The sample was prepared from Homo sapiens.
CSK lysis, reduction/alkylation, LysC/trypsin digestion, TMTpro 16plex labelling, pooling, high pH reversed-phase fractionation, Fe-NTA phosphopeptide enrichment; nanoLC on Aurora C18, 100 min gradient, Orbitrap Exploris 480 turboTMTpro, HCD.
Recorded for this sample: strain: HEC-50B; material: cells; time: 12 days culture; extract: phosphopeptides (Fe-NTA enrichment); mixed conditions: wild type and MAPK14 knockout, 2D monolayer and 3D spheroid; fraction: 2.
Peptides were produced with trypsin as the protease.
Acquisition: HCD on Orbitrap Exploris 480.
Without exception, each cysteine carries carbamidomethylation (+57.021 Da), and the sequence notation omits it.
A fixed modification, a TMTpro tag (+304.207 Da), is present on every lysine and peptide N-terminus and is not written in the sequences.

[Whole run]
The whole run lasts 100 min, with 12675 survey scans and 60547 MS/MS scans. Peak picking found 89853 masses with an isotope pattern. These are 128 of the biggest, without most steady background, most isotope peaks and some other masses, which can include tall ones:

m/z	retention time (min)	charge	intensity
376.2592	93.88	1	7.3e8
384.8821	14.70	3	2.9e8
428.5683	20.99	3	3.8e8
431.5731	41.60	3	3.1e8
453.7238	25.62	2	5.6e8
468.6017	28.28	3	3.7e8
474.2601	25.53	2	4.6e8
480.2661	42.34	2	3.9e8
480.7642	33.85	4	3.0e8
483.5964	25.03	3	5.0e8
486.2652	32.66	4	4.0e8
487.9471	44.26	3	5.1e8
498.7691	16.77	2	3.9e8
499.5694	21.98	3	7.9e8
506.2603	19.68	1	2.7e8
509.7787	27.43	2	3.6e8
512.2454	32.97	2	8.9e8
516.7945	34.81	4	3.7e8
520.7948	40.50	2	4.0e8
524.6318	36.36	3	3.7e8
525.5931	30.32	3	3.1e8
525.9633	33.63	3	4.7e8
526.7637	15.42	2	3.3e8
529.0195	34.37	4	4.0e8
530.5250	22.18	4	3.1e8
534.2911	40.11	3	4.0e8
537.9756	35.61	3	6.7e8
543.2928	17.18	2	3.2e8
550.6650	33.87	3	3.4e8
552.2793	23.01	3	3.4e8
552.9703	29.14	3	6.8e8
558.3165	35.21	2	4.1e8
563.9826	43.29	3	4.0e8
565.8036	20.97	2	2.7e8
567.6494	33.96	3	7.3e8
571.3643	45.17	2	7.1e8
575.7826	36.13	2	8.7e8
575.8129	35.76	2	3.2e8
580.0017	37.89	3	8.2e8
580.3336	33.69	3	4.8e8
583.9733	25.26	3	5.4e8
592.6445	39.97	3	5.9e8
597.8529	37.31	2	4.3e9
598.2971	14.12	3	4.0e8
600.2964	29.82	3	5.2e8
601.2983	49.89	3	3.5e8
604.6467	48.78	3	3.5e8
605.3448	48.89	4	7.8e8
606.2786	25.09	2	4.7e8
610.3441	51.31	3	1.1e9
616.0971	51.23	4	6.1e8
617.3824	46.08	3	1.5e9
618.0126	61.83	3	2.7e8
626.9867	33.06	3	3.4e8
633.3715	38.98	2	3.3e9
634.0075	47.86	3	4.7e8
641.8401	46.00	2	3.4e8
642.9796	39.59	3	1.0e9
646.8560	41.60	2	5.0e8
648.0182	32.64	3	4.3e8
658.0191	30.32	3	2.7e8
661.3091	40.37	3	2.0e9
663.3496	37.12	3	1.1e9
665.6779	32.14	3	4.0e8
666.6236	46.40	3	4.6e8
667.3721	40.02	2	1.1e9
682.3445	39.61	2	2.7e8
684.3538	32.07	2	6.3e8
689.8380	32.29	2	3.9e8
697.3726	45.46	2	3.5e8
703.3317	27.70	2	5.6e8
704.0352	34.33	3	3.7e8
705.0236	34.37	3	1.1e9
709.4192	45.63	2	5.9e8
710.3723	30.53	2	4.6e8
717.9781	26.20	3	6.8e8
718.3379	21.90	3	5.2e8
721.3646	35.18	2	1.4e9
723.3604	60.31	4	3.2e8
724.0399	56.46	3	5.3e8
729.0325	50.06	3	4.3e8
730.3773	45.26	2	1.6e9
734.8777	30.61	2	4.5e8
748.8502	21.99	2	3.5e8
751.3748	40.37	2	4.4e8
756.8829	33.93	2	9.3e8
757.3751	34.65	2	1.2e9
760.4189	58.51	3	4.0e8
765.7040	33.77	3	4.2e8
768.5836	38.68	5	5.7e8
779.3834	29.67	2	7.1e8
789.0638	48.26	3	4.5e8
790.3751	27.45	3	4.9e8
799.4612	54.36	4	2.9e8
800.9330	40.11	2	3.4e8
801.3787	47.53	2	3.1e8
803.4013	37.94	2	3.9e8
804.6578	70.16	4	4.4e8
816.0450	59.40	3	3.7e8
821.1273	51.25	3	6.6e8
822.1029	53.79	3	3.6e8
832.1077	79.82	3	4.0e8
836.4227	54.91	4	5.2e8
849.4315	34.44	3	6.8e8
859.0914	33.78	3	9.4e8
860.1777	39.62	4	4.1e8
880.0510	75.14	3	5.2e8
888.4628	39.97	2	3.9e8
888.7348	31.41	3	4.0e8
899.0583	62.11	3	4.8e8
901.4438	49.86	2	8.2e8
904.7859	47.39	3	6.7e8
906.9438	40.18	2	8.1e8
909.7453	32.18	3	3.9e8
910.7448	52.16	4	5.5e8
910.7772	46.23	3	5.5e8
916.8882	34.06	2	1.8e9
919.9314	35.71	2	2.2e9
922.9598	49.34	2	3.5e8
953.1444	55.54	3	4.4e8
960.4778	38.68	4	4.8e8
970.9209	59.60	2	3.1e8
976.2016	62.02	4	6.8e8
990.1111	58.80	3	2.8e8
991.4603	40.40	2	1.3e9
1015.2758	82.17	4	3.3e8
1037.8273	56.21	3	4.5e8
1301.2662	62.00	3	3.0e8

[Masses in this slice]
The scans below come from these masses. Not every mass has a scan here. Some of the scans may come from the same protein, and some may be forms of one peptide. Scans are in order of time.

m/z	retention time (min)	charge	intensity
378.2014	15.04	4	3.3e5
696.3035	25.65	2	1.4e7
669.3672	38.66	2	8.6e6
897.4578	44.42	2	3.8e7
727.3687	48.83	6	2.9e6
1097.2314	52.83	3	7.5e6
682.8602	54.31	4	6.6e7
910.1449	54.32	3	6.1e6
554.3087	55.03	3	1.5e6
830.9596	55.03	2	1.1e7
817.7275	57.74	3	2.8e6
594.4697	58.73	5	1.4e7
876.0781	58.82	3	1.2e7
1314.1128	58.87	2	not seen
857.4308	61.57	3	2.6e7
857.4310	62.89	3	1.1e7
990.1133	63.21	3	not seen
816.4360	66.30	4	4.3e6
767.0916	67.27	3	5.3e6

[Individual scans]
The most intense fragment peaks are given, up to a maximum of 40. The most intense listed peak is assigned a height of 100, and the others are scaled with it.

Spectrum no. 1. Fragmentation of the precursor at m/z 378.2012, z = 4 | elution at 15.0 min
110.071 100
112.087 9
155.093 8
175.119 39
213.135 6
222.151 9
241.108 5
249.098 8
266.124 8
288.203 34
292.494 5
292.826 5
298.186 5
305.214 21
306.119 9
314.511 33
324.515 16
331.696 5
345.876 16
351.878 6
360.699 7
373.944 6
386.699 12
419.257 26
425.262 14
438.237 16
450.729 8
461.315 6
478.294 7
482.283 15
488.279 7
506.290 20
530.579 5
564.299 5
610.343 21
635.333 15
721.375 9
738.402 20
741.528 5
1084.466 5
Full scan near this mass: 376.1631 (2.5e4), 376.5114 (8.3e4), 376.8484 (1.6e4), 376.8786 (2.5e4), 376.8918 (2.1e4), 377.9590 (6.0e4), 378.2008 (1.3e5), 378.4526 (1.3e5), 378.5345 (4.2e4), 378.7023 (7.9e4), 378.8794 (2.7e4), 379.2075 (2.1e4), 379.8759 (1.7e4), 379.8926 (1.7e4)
Top candidate: NSEHQQGHLR (prob. 0.99)
Assignments: 110.071 immonium H, 175.119 y1, 288.203 y2, 419.257 b1, 610.343 y5, 305.214 cleaved tag, 506.290 b2, 738.402 y6, 438.237 y7^2, 482.283 y4, 635.333 b3, 425.262 y3, 386.699 b4^2, 112.087 immonium R-17, 721.375 y6-17, 266.124 int. HQ, 450.729 b5^2, 478.294 a2, 488.279 b2-18, 373.944 parent-17^4, 213.135 y3^2, 292.826 y7^3 isotope, 292.494 y7^3

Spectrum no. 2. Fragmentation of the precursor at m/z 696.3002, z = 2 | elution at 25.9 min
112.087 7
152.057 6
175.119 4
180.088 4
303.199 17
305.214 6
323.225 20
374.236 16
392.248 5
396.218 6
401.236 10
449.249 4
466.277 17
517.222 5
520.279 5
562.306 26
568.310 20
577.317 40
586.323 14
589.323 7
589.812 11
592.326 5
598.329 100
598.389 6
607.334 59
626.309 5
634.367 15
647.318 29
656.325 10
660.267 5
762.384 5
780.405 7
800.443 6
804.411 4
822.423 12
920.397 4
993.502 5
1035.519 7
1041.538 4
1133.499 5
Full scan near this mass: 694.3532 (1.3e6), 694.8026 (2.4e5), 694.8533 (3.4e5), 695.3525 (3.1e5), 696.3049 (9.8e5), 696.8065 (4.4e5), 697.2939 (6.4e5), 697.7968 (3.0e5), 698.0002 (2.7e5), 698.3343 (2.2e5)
Top candidate: unassigned

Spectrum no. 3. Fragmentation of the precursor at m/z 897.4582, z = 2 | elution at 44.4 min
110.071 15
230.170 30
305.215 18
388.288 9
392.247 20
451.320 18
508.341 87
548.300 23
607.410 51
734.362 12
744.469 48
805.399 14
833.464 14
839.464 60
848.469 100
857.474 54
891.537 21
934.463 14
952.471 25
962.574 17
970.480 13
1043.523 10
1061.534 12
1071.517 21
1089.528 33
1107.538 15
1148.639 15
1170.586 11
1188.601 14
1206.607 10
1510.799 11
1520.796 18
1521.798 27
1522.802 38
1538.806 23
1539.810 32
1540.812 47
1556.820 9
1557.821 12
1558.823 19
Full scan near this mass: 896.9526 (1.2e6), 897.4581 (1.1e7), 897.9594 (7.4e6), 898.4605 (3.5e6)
Top candidate: SSS(ph)GEAFHVGK (prob. 0.70) / SS(ph)SGEAFHVGK (prob. 0.25)
The fragments leave the site open.
Assignments under the best match: 848.469 parent-98^2, 508.341 y2, 607.410 y3, 744.469 y4, 1089.528 b8-98, 952.471 b7-98, 548.300 b3-98, 891.537 y5, 392.247 b1, 305.215 cleaved tag, 451.320 y1, 962.574 y6, 110.071 immonium H, 1148.639 y8, 1188.601 b9-98, 805.399 b6-98, 734.362 b5-98

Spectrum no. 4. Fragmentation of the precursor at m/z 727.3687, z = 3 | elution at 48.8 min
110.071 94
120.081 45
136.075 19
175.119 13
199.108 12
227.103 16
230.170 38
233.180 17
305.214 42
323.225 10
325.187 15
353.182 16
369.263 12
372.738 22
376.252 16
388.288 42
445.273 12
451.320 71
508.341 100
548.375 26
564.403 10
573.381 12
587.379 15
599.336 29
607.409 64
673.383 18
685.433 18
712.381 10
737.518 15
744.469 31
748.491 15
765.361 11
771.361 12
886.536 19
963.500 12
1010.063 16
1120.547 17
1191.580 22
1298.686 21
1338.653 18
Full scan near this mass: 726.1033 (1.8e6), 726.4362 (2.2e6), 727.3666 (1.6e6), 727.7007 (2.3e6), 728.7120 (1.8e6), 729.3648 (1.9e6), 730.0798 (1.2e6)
Top candidate: AS(ph)VESSSGEAFHVGK (prob. 0.99)
Assignments: 508.341 y2, 110.071 immonium H, 451.320 y1, 607.409 y3, 120.081 immonium F, 305.214 cleaved tag, 744.469 y4, 372.738 y4^2, 1191.580 b10-98, 1338.653 b11-98, 673.383 b4-98, 1120.547 b9-98, 376.252 b1, 771.361 b4, 445.273 b2-98

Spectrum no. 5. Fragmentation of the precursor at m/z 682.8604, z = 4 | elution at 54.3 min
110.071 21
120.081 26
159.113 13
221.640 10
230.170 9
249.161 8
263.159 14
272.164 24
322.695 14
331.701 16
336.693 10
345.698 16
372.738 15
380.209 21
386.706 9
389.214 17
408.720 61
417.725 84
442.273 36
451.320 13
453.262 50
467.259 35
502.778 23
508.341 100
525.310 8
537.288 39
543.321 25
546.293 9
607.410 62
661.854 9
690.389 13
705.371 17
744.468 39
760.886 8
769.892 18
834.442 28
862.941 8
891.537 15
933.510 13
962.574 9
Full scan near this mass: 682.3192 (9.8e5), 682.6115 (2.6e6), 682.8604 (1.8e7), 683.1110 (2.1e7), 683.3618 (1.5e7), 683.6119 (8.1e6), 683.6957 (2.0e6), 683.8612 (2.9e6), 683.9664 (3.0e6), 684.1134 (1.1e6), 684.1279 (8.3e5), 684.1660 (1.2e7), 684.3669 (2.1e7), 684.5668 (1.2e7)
Compared with scan 4, this peptide measures about 548.33 Da heavier. Recurring here: that scan's y1, y2, y3, y4 and y4^2.
Top candidate: HTFSGVASVESSSGEAFHVGK (prob. 0.99)
Assignments: 508.341 y2, 417.725 b5^2, 607.410 y3, 408.720 b5-18^2, 537.288 b8-18^2, 744.468 y4, 442.273 b1, 467.259 b6^2, 834.442 b5, 120.081 immonium F, 543.321 b2, 272.164 b2^2, 502.778 b7^2, 380.209 b4-18^2, 110.071 immonium H, 769.892 y12^2, 389.214 b4^2, 705.371 y11^2, 345.698 b3^2, 891.537 y5, 372.738 y4^2, 263.159 b2-18^2, 690.389 b3, 451.320 y1, 933.510 b6, 221.640 b1^2, 336.693 b3-18^2, 962.574 y6, 661.854 y10^2, 546.293 b8^2, 525.310 b2-18, 760.886 y12-18^2, 862.941 y14^2

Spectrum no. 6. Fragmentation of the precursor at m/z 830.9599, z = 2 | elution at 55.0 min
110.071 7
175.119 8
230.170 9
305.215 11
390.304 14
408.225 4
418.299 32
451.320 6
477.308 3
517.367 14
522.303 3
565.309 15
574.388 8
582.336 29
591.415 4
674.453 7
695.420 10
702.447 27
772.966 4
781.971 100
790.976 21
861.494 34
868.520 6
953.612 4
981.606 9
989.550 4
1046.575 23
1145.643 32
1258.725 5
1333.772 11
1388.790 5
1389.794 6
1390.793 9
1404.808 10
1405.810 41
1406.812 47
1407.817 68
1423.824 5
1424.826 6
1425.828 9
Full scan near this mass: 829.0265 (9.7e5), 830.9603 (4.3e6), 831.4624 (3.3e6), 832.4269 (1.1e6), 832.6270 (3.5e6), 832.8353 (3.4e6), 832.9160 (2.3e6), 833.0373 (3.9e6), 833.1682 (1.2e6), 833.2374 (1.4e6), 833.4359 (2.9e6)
Top candidate: IVGQPS(ph)IPGGPVR (prob. 0.99)
Assignments: 781.971 parent-98^2, 861.494 y9-98, 418.299 b1, 1145.643 y12-98, 582.336 y6, 702.447 b4, 1046.575 y11-98, 565.309 y6-17, 517.367 b2, 390.304 a1, 305.215 cleaved tag, 695.420 y7, 981.606 b7-98, 574.388 b3, 175.119 y1, 674.453 a4, 868.520 b6-98, 408.225 int. PGGPV, 989.550 y10-98

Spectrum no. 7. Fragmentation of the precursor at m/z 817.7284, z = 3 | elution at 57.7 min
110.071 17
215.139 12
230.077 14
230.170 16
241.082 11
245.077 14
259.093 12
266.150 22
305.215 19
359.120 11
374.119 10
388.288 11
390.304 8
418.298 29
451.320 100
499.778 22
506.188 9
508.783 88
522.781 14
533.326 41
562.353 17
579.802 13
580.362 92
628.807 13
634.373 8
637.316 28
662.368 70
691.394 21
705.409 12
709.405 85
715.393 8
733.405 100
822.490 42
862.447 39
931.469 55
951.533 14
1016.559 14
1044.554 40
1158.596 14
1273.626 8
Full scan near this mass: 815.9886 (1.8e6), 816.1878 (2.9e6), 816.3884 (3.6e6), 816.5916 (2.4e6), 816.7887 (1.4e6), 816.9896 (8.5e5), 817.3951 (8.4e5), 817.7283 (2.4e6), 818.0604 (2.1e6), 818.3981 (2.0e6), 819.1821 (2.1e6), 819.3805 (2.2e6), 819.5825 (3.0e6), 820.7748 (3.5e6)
Top candidate: IDEAES(ph)LNDEELEEK (prob. 0.99)
Assignments: 451.320 y1, 733.405 b4, 580.362 y2, 709.405 y3, 662.368 b3, 931.469 b6-98, 822.490 y4, 533.326 b2, 1044.554 b7-98, 862.447 b5, 418.298 b1, 691.394 y3-18, 305.215 cleaved tag, 562.353 y2-18, 230.077 int. ND, 1158.596 b8-98, 245.077 int. DE, 951.533 y5, 705.409 a4, 259.093 int. EE, 359.120 int. NDE, 241.082 int. EE-18, 374.119 int. DEE, 634.373 a3, 715.393 b4-18, 1273.626 b9-98, 390.304 a1

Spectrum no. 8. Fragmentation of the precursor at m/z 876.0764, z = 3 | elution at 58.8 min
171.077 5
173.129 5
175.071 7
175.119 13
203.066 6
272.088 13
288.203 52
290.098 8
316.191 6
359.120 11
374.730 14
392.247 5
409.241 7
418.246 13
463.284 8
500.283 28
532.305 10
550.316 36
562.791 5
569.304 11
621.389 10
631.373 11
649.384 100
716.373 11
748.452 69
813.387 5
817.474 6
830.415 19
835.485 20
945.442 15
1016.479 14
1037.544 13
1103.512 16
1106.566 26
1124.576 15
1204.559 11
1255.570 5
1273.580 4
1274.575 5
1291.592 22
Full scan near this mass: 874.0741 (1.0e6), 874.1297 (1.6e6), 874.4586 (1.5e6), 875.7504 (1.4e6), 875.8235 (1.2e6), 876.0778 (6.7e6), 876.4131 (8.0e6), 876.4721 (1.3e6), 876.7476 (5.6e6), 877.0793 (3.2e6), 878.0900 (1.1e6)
Top candidate: SASVVSSDSISTSADNFS(ph)PDLR (prob. 0.99)
Assignments: 649.384 b4, 748.452 b5, 288.203 y2, 550.316 b3, 500.283 y4, 1106.566 b9-18, 1291.592 y12-98, 835.485 b6, 830.415 y7-98, 1103.512 y10-98, 945.442 y8-98, 1124.576 b9, 1016.479 y9-98, 272.088 int. SSD-18, 1037.544 b8, 175.119 y1, 569.304 y5-98, 1204.559 y11-98, 631.373 b4-18, 716.373 y6-98, 532.305 b3-18, 621.389 a4, 290.098 int. SSD, 463.284 b2, 175.071 int. SS, 203.066 int. SD, 817.474 b6-18, 392.247 b1

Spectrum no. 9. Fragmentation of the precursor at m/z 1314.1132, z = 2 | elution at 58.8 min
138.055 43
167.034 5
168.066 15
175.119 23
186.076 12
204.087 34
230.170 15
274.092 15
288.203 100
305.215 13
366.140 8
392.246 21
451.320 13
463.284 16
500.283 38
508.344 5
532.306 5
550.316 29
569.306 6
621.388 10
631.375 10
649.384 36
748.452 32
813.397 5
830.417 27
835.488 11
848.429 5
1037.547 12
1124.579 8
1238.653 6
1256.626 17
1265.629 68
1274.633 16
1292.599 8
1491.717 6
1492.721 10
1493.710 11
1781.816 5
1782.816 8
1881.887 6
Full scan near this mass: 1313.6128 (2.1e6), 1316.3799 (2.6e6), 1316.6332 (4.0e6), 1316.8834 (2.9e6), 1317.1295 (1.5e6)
Top candidate: SASVVSSDSISTSADNFS(ph)PDLR picked at isotope +1 (prob. 0.95)
Assignments: 288.203 y2, 500.283 y4, 649.384 b4, 748.452 b5, 550.316 b3, 830.417 y7-98, 175.119 y1, 392.246 b1, 463.284 b2, 305.215 cleaved tag, 1037.547 b8, 835.488 b6, 621.388 a4, 1492.721 y14-98 isotope, 631.375 b4-18, 1124.579 b9, 1491.717 y14-98, 569.306 y5-98, 532.306 b3-18

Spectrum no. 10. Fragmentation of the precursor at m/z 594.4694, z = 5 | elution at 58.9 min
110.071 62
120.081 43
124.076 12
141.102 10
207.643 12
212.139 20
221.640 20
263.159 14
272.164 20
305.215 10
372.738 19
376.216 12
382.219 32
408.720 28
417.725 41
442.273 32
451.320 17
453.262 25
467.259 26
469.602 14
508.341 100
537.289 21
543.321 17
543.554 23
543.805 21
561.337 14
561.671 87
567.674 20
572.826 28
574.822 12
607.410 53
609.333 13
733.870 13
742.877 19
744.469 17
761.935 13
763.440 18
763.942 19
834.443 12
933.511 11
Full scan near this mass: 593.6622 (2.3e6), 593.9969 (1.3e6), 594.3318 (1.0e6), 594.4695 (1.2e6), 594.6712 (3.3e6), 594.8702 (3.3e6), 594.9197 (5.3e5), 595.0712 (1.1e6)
Top candidate: HTFSGVAS(ph)VESS(ph)S(ph)GEAFHVGK (prob. 0.45) / HTFSGVAS(ph)VES(ph)SS(ph)GEAFHVGK (prob. 0.40) / HTFSGVAS(ph)VES(ph)S(ph)SGEAFHVGK (prob. 0.10)
The fragments leave the site open.
Assignments under the best match: 508.341 y2, 110.071 immonium H, 607.410 y3, 120.081 immonium F, 417.725 b5^2, 442.273 b1, 408.720 b5-18^2, 467.259 b6^2, 537.289 b8-98^2, 272.164 b2^2, 221.640 b1^2, 372.738 y4^2, 744.469 y4, 451.320 y1, 543.321 b2, 263.159 b2-18^2, 609.333 y9-98^2, 574.822 y8^2, 834.443 b5, 933.511 b6, 305.215 cleaved tag

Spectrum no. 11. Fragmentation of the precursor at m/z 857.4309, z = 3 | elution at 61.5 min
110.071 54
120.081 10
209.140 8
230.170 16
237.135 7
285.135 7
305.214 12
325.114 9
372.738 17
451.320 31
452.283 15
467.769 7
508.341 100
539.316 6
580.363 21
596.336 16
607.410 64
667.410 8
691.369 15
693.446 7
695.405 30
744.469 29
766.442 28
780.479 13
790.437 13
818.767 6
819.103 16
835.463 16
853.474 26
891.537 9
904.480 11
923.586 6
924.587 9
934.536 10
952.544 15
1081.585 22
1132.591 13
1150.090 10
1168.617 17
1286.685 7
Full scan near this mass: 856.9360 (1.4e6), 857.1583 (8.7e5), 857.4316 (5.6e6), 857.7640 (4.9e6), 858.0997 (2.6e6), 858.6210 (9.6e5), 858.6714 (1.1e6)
Against scan 4, this peptide measures about 390.19 Da heavier. Shared peaks include that scan's y1, y2, y3, y4 and y4^2. Shifted by that mass: scan 4's b1 to 766.442 (b5 here).
Top candidate: FSGVASVESSS(ph)GEAFHVGK (prob. 0.55) / FSGVASVESS(ph)SGEAFHVGK (prob. 0.35) / FSGVASVES(ph)SSGEAFHVGK (prob. 0.10)
The fragments leave the site open.
Assignments under the best match: 508.341 y2, 607.410 y3, 110.071 immonium H, 451.320 y1, 695.405 b4, 744.469 y4, 766.442 b5, 853.474 b6, 1081.585 b8, 1168.617 b9, 372.738 y4^2, 596.336 b3, 835.463 b6-18, 452.283 b1, 952.544 b7, 305.214 cleaved tag, 120.081 immonium F, 934.536 b7-18, 891.537 y5, 209.140 int. HV-28, 667.410 a4, 285.135 int. FH, 237.135 int. HV, 539.316 b2

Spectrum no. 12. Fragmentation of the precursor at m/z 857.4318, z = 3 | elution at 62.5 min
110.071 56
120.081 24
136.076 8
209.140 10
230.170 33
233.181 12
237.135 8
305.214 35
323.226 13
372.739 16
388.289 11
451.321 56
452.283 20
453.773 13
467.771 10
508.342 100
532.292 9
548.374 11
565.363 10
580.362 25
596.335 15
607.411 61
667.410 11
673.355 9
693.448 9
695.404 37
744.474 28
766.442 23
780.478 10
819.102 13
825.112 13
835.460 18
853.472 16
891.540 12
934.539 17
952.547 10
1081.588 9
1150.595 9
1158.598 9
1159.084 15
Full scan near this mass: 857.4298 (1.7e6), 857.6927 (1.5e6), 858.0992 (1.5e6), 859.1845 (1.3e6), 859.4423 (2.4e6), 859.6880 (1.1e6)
Top candidate: FSGVASVES(ph)SSGEAFHVGK (prob. 0.45) / FSGVASVESSS(ph)GEAFHVGK (prob. 0.30) / FSGVASVESS(ph)SGEAFHVGK (prob. 0.25)
The fragments leave the site open.
Assignments under the best match: 508.342 y2, 607.411 y3, 451.321 y1, 110.071 immonium H, 695.404 b4, 305.214 cleaved tag, 744.474 y4, 120.081 immonium F, 766.442 b5, 452.283 b1, 835.460 b6-18, 934.539 b7-18, 853.472 b6, 372.739 y4^2, 596.335 b3, 891.540 y5, 667.410 a4, 209.140 int. HV-28, 952.547 b7, 1150.595 b9-98, 1081.588 b8, 237.135 int. HV

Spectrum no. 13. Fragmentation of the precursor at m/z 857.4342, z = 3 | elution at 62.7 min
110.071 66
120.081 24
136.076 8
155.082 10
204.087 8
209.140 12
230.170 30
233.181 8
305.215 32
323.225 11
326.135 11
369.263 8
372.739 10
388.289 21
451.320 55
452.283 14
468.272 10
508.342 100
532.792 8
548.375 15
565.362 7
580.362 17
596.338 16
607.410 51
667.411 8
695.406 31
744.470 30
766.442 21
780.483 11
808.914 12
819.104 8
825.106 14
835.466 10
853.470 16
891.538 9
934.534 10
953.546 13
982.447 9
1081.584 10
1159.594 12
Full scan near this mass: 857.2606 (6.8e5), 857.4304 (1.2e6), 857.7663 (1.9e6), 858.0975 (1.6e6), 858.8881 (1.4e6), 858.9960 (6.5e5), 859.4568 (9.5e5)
Top candidate: FSGVASVES(ph)SSGEAFHVGK (prob. 0.35) / FSGVASVESS(ph)SGEAFHVGK (prob. 0.35) / FSGVASVESSS(ph)GEAFHVGK (prob. 0.30)
The fragments leave the site open.
Assignments under the best match: 508.342 y2, 110.071 immonium H, 451.320 y1, 607.410 y3, 305.215 cleaved tag, 695.406 b4, 744.470 y4, 120.081 immonium F, 766.442 b5, 853.470 b6, 596.338 b3, 452.283 b1, 934.534 b7-18, 835.466 b6-18, 372.739 y4^2, 1081.584 b8, 982.447 b16^2, 891.538 y5, 667.411 a4

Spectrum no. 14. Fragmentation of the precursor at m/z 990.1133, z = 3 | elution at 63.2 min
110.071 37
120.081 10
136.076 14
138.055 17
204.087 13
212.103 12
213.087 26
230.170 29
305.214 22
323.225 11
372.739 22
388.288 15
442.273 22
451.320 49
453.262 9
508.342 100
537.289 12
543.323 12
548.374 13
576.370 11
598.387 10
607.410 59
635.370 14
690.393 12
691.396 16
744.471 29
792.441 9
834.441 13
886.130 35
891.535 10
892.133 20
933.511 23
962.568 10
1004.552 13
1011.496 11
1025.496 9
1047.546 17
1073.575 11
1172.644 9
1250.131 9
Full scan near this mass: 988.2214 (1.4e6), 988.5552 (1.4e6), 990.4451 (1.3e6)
Top candidate: HTFSGVAS(ph)VES(ph)S(ph)SGEAFHVGK (prob. 0.35) / HTFSGVAS(ph)VES(ph)SS(ph)GEAFHVGK (prob. 0.30) / HTFSGVAS(ph)VESS(ph)S(ph)GEAFHVGK (prob. 0.25)
The fragments leave the site open.
Assignments under the best match: 508.342 y2, 607.410 y3, 451.320 y1, 110.071 immonium H, 744.471 y4, 933.511 b6, 305.214 cleaved tag, 442.273 b1, 372.739 y4^2, 1004.552 b7, 834.441 b5, 537.289 b8-98^2, 690.393 b3, 543.323 b2, 1073.575 b8-98, 891.535 y5, 120.081 immonium F, 962.568 y6, 1172.644 b9-98

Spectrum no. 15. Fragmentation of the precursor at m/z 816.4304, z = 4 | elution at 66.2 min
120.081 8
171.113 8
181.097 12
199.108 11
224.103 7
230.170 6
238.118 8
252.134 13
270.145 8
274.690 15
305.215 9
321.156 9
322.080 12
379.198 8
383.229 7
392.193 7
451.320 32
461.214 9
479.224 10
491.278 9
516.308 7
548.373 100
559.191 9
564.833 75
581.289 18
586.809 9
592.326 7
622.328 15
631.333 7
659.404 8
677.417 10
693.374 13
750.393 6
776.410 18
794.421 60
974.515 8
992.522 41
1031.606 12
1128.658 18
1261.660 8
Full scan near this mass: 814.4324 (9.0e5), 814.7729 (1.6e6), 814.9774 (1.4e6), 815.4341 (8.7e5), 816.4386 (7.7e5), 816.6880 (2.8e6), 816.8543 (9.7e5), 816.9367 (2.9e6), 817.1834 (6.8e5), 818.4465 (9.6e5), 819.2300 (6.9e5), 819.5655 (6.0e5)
Top candidate: ADTTTPTPTAILAPGS(ph)PASPPGSLEPK (prob. 0.60) / ADTTTPTPTAILAPGSPAS(ph)PPGSLEPK (prob. 0.20) / ADTTTPTPT(ph)AILAPGSPASPPGSLEPK (prob. 0.05)
The fragments leave the site open.
Assignments under the best match: 548.373 y2, 564.833 y8^2, 794.421 b5, 992.522 b7, 451.320 y1, 1128.658 y8, 776.410 b5-18, 581.289 int. PPGSLE, 274.690 y2^2, 693.374 b4, 252.134 int. PPG, 181.097 int. TP-18, 322.080 int. PGS(ph), 1031.606 y7, 199.108 int. TP, 677.417 y3, 491.278 b2, 305.215 cleaved tag, 270.145 int. PTA, 974.515 b7-18, 659.404 y3-18, 1261.660 b10, 171.113 int. TP-28, 592.326 b3, 516.308 y7^2, 383.229 int. PTAI

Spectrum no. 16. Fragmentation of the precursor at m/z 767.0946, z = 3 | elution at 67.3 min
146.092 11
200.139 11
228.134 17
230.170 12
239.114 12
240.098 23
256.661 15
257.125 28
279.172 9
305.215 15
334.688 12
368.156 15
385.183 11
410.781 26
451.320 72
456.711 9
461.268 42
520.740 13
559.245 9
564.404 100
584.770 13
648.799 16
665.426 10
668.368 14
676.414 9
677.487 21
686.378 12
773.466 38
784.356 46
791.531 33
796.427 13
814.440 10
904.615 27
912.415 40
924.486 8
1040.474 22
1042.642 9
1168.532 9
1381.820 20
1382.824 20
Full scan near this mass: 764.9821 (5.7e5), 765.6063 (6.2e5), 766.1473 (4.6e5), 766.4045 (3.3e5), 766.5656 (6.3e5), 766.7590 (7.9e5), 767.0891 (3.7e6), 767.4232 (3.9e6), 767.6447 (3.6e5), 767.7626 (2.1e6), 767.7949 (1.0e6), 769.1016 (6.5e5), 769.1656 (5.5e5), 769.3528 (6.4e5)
Top candidate: SS(ph)PQQQQQVLNILK (prob. 0.90) / S(ph)SPQQQQQVLNILK (prob. 0.10)
The fragments leave the site open.
Assignments under the best match: 564.404 y2, 451.320 y1, 784.356 b4, 461.268 b2-98, 912.415 b5, 791.531 y4, 257.125 int. QQ, 904.615 y5, 1040.474 b6, 677.487 y3, 228.134 int. QV, 305.215 cleaved tag, 686.378 b4-98, 385.183 int. QQQ, 200.139 int. QV-28, 814.440 b5-98, 559.245 b2, 1168.532 b7

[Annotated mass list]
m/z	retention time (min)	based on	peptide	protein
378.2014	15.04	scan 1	NSEHQQGHLR	MARF1
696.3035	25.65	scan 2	no label	-
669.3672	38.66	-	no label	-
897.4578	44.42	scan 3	SSS(ph)GEAFHVGK (site uncertain)	AHSG of Bos taurus, a contaminant
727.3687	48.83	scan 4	AS(ph)VESSSGEAFHVGK	AHSG of Bos taurus, a contaminant
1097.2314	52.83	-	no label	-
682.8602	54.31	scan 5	HTFSGVASVESSSGEAFHVGK	AHSG of Bos taurus, a contaminant
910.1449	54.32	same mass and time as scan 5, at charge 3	HTFSGVASVESSSGEAFHVGK	AHSG of Bos taurus, a contaminant
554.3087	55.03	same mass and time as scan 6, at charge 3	IVGQPS(ph)IPGGPVR	AHSG of Bos taurus, a contaminant
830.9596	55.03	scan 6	IVGQPS(ph)IPGGPVR	AHSG of Bos taurus, a contaminant
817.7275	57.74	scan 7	IDEAES(ph)LNDEELEEK	SMARCA5
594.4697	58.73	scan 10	HTFSGVAS(ph)VESS(ph)S(ph)GEAFHVGK (site uncertain)	AHSG of Bos taurus, a contaminant
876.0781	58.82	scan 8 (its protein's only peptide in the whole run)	SASVVSSDSISTSADNFS(ph)PDLR	MTMR2 (rests on one peptide)
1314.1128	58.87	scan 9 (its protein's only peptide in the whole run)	SASVVSSDSISTSADNFS(ph)PDLR picked at isotope +1	MTMR2 (rests on one peptide)
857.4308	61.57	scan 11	FSGVASVESSS(ph)GEAFHVGK (site uncertain)	AHSG of Bos taurus, a contaminant
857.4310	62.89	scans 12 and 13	FSGVASVES(ph)SSGEAFHVGK (site uncertain)	AHSG of Bos taurus, a contaminant
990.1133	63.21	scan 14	HTFSGVAS(ph)VES(ph)S(ph)SGEAFHVGK (site uncertain)	AHSG of Bos taurus, a contaminant
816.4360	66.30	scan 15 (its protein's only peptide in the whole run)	ADTTTPTPTAILAPGS(ph)PASPPGSLEPK (site uncertain)	BRD2 (rests on one peptide)
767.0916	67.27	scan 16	SS(ph)PQQQQQVLNILK (site uncertain)	CREBBP

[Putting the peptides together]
- Scans 3, 4, 5, 6, 10, 11, 12, 13 and 14: 5 peptides of Alpha-2-HS-glycoprotein (AHSG, P12763, Bos taurus), a common contaminant. These scans cover residues 313-333 and 336-348 of its 359 residues.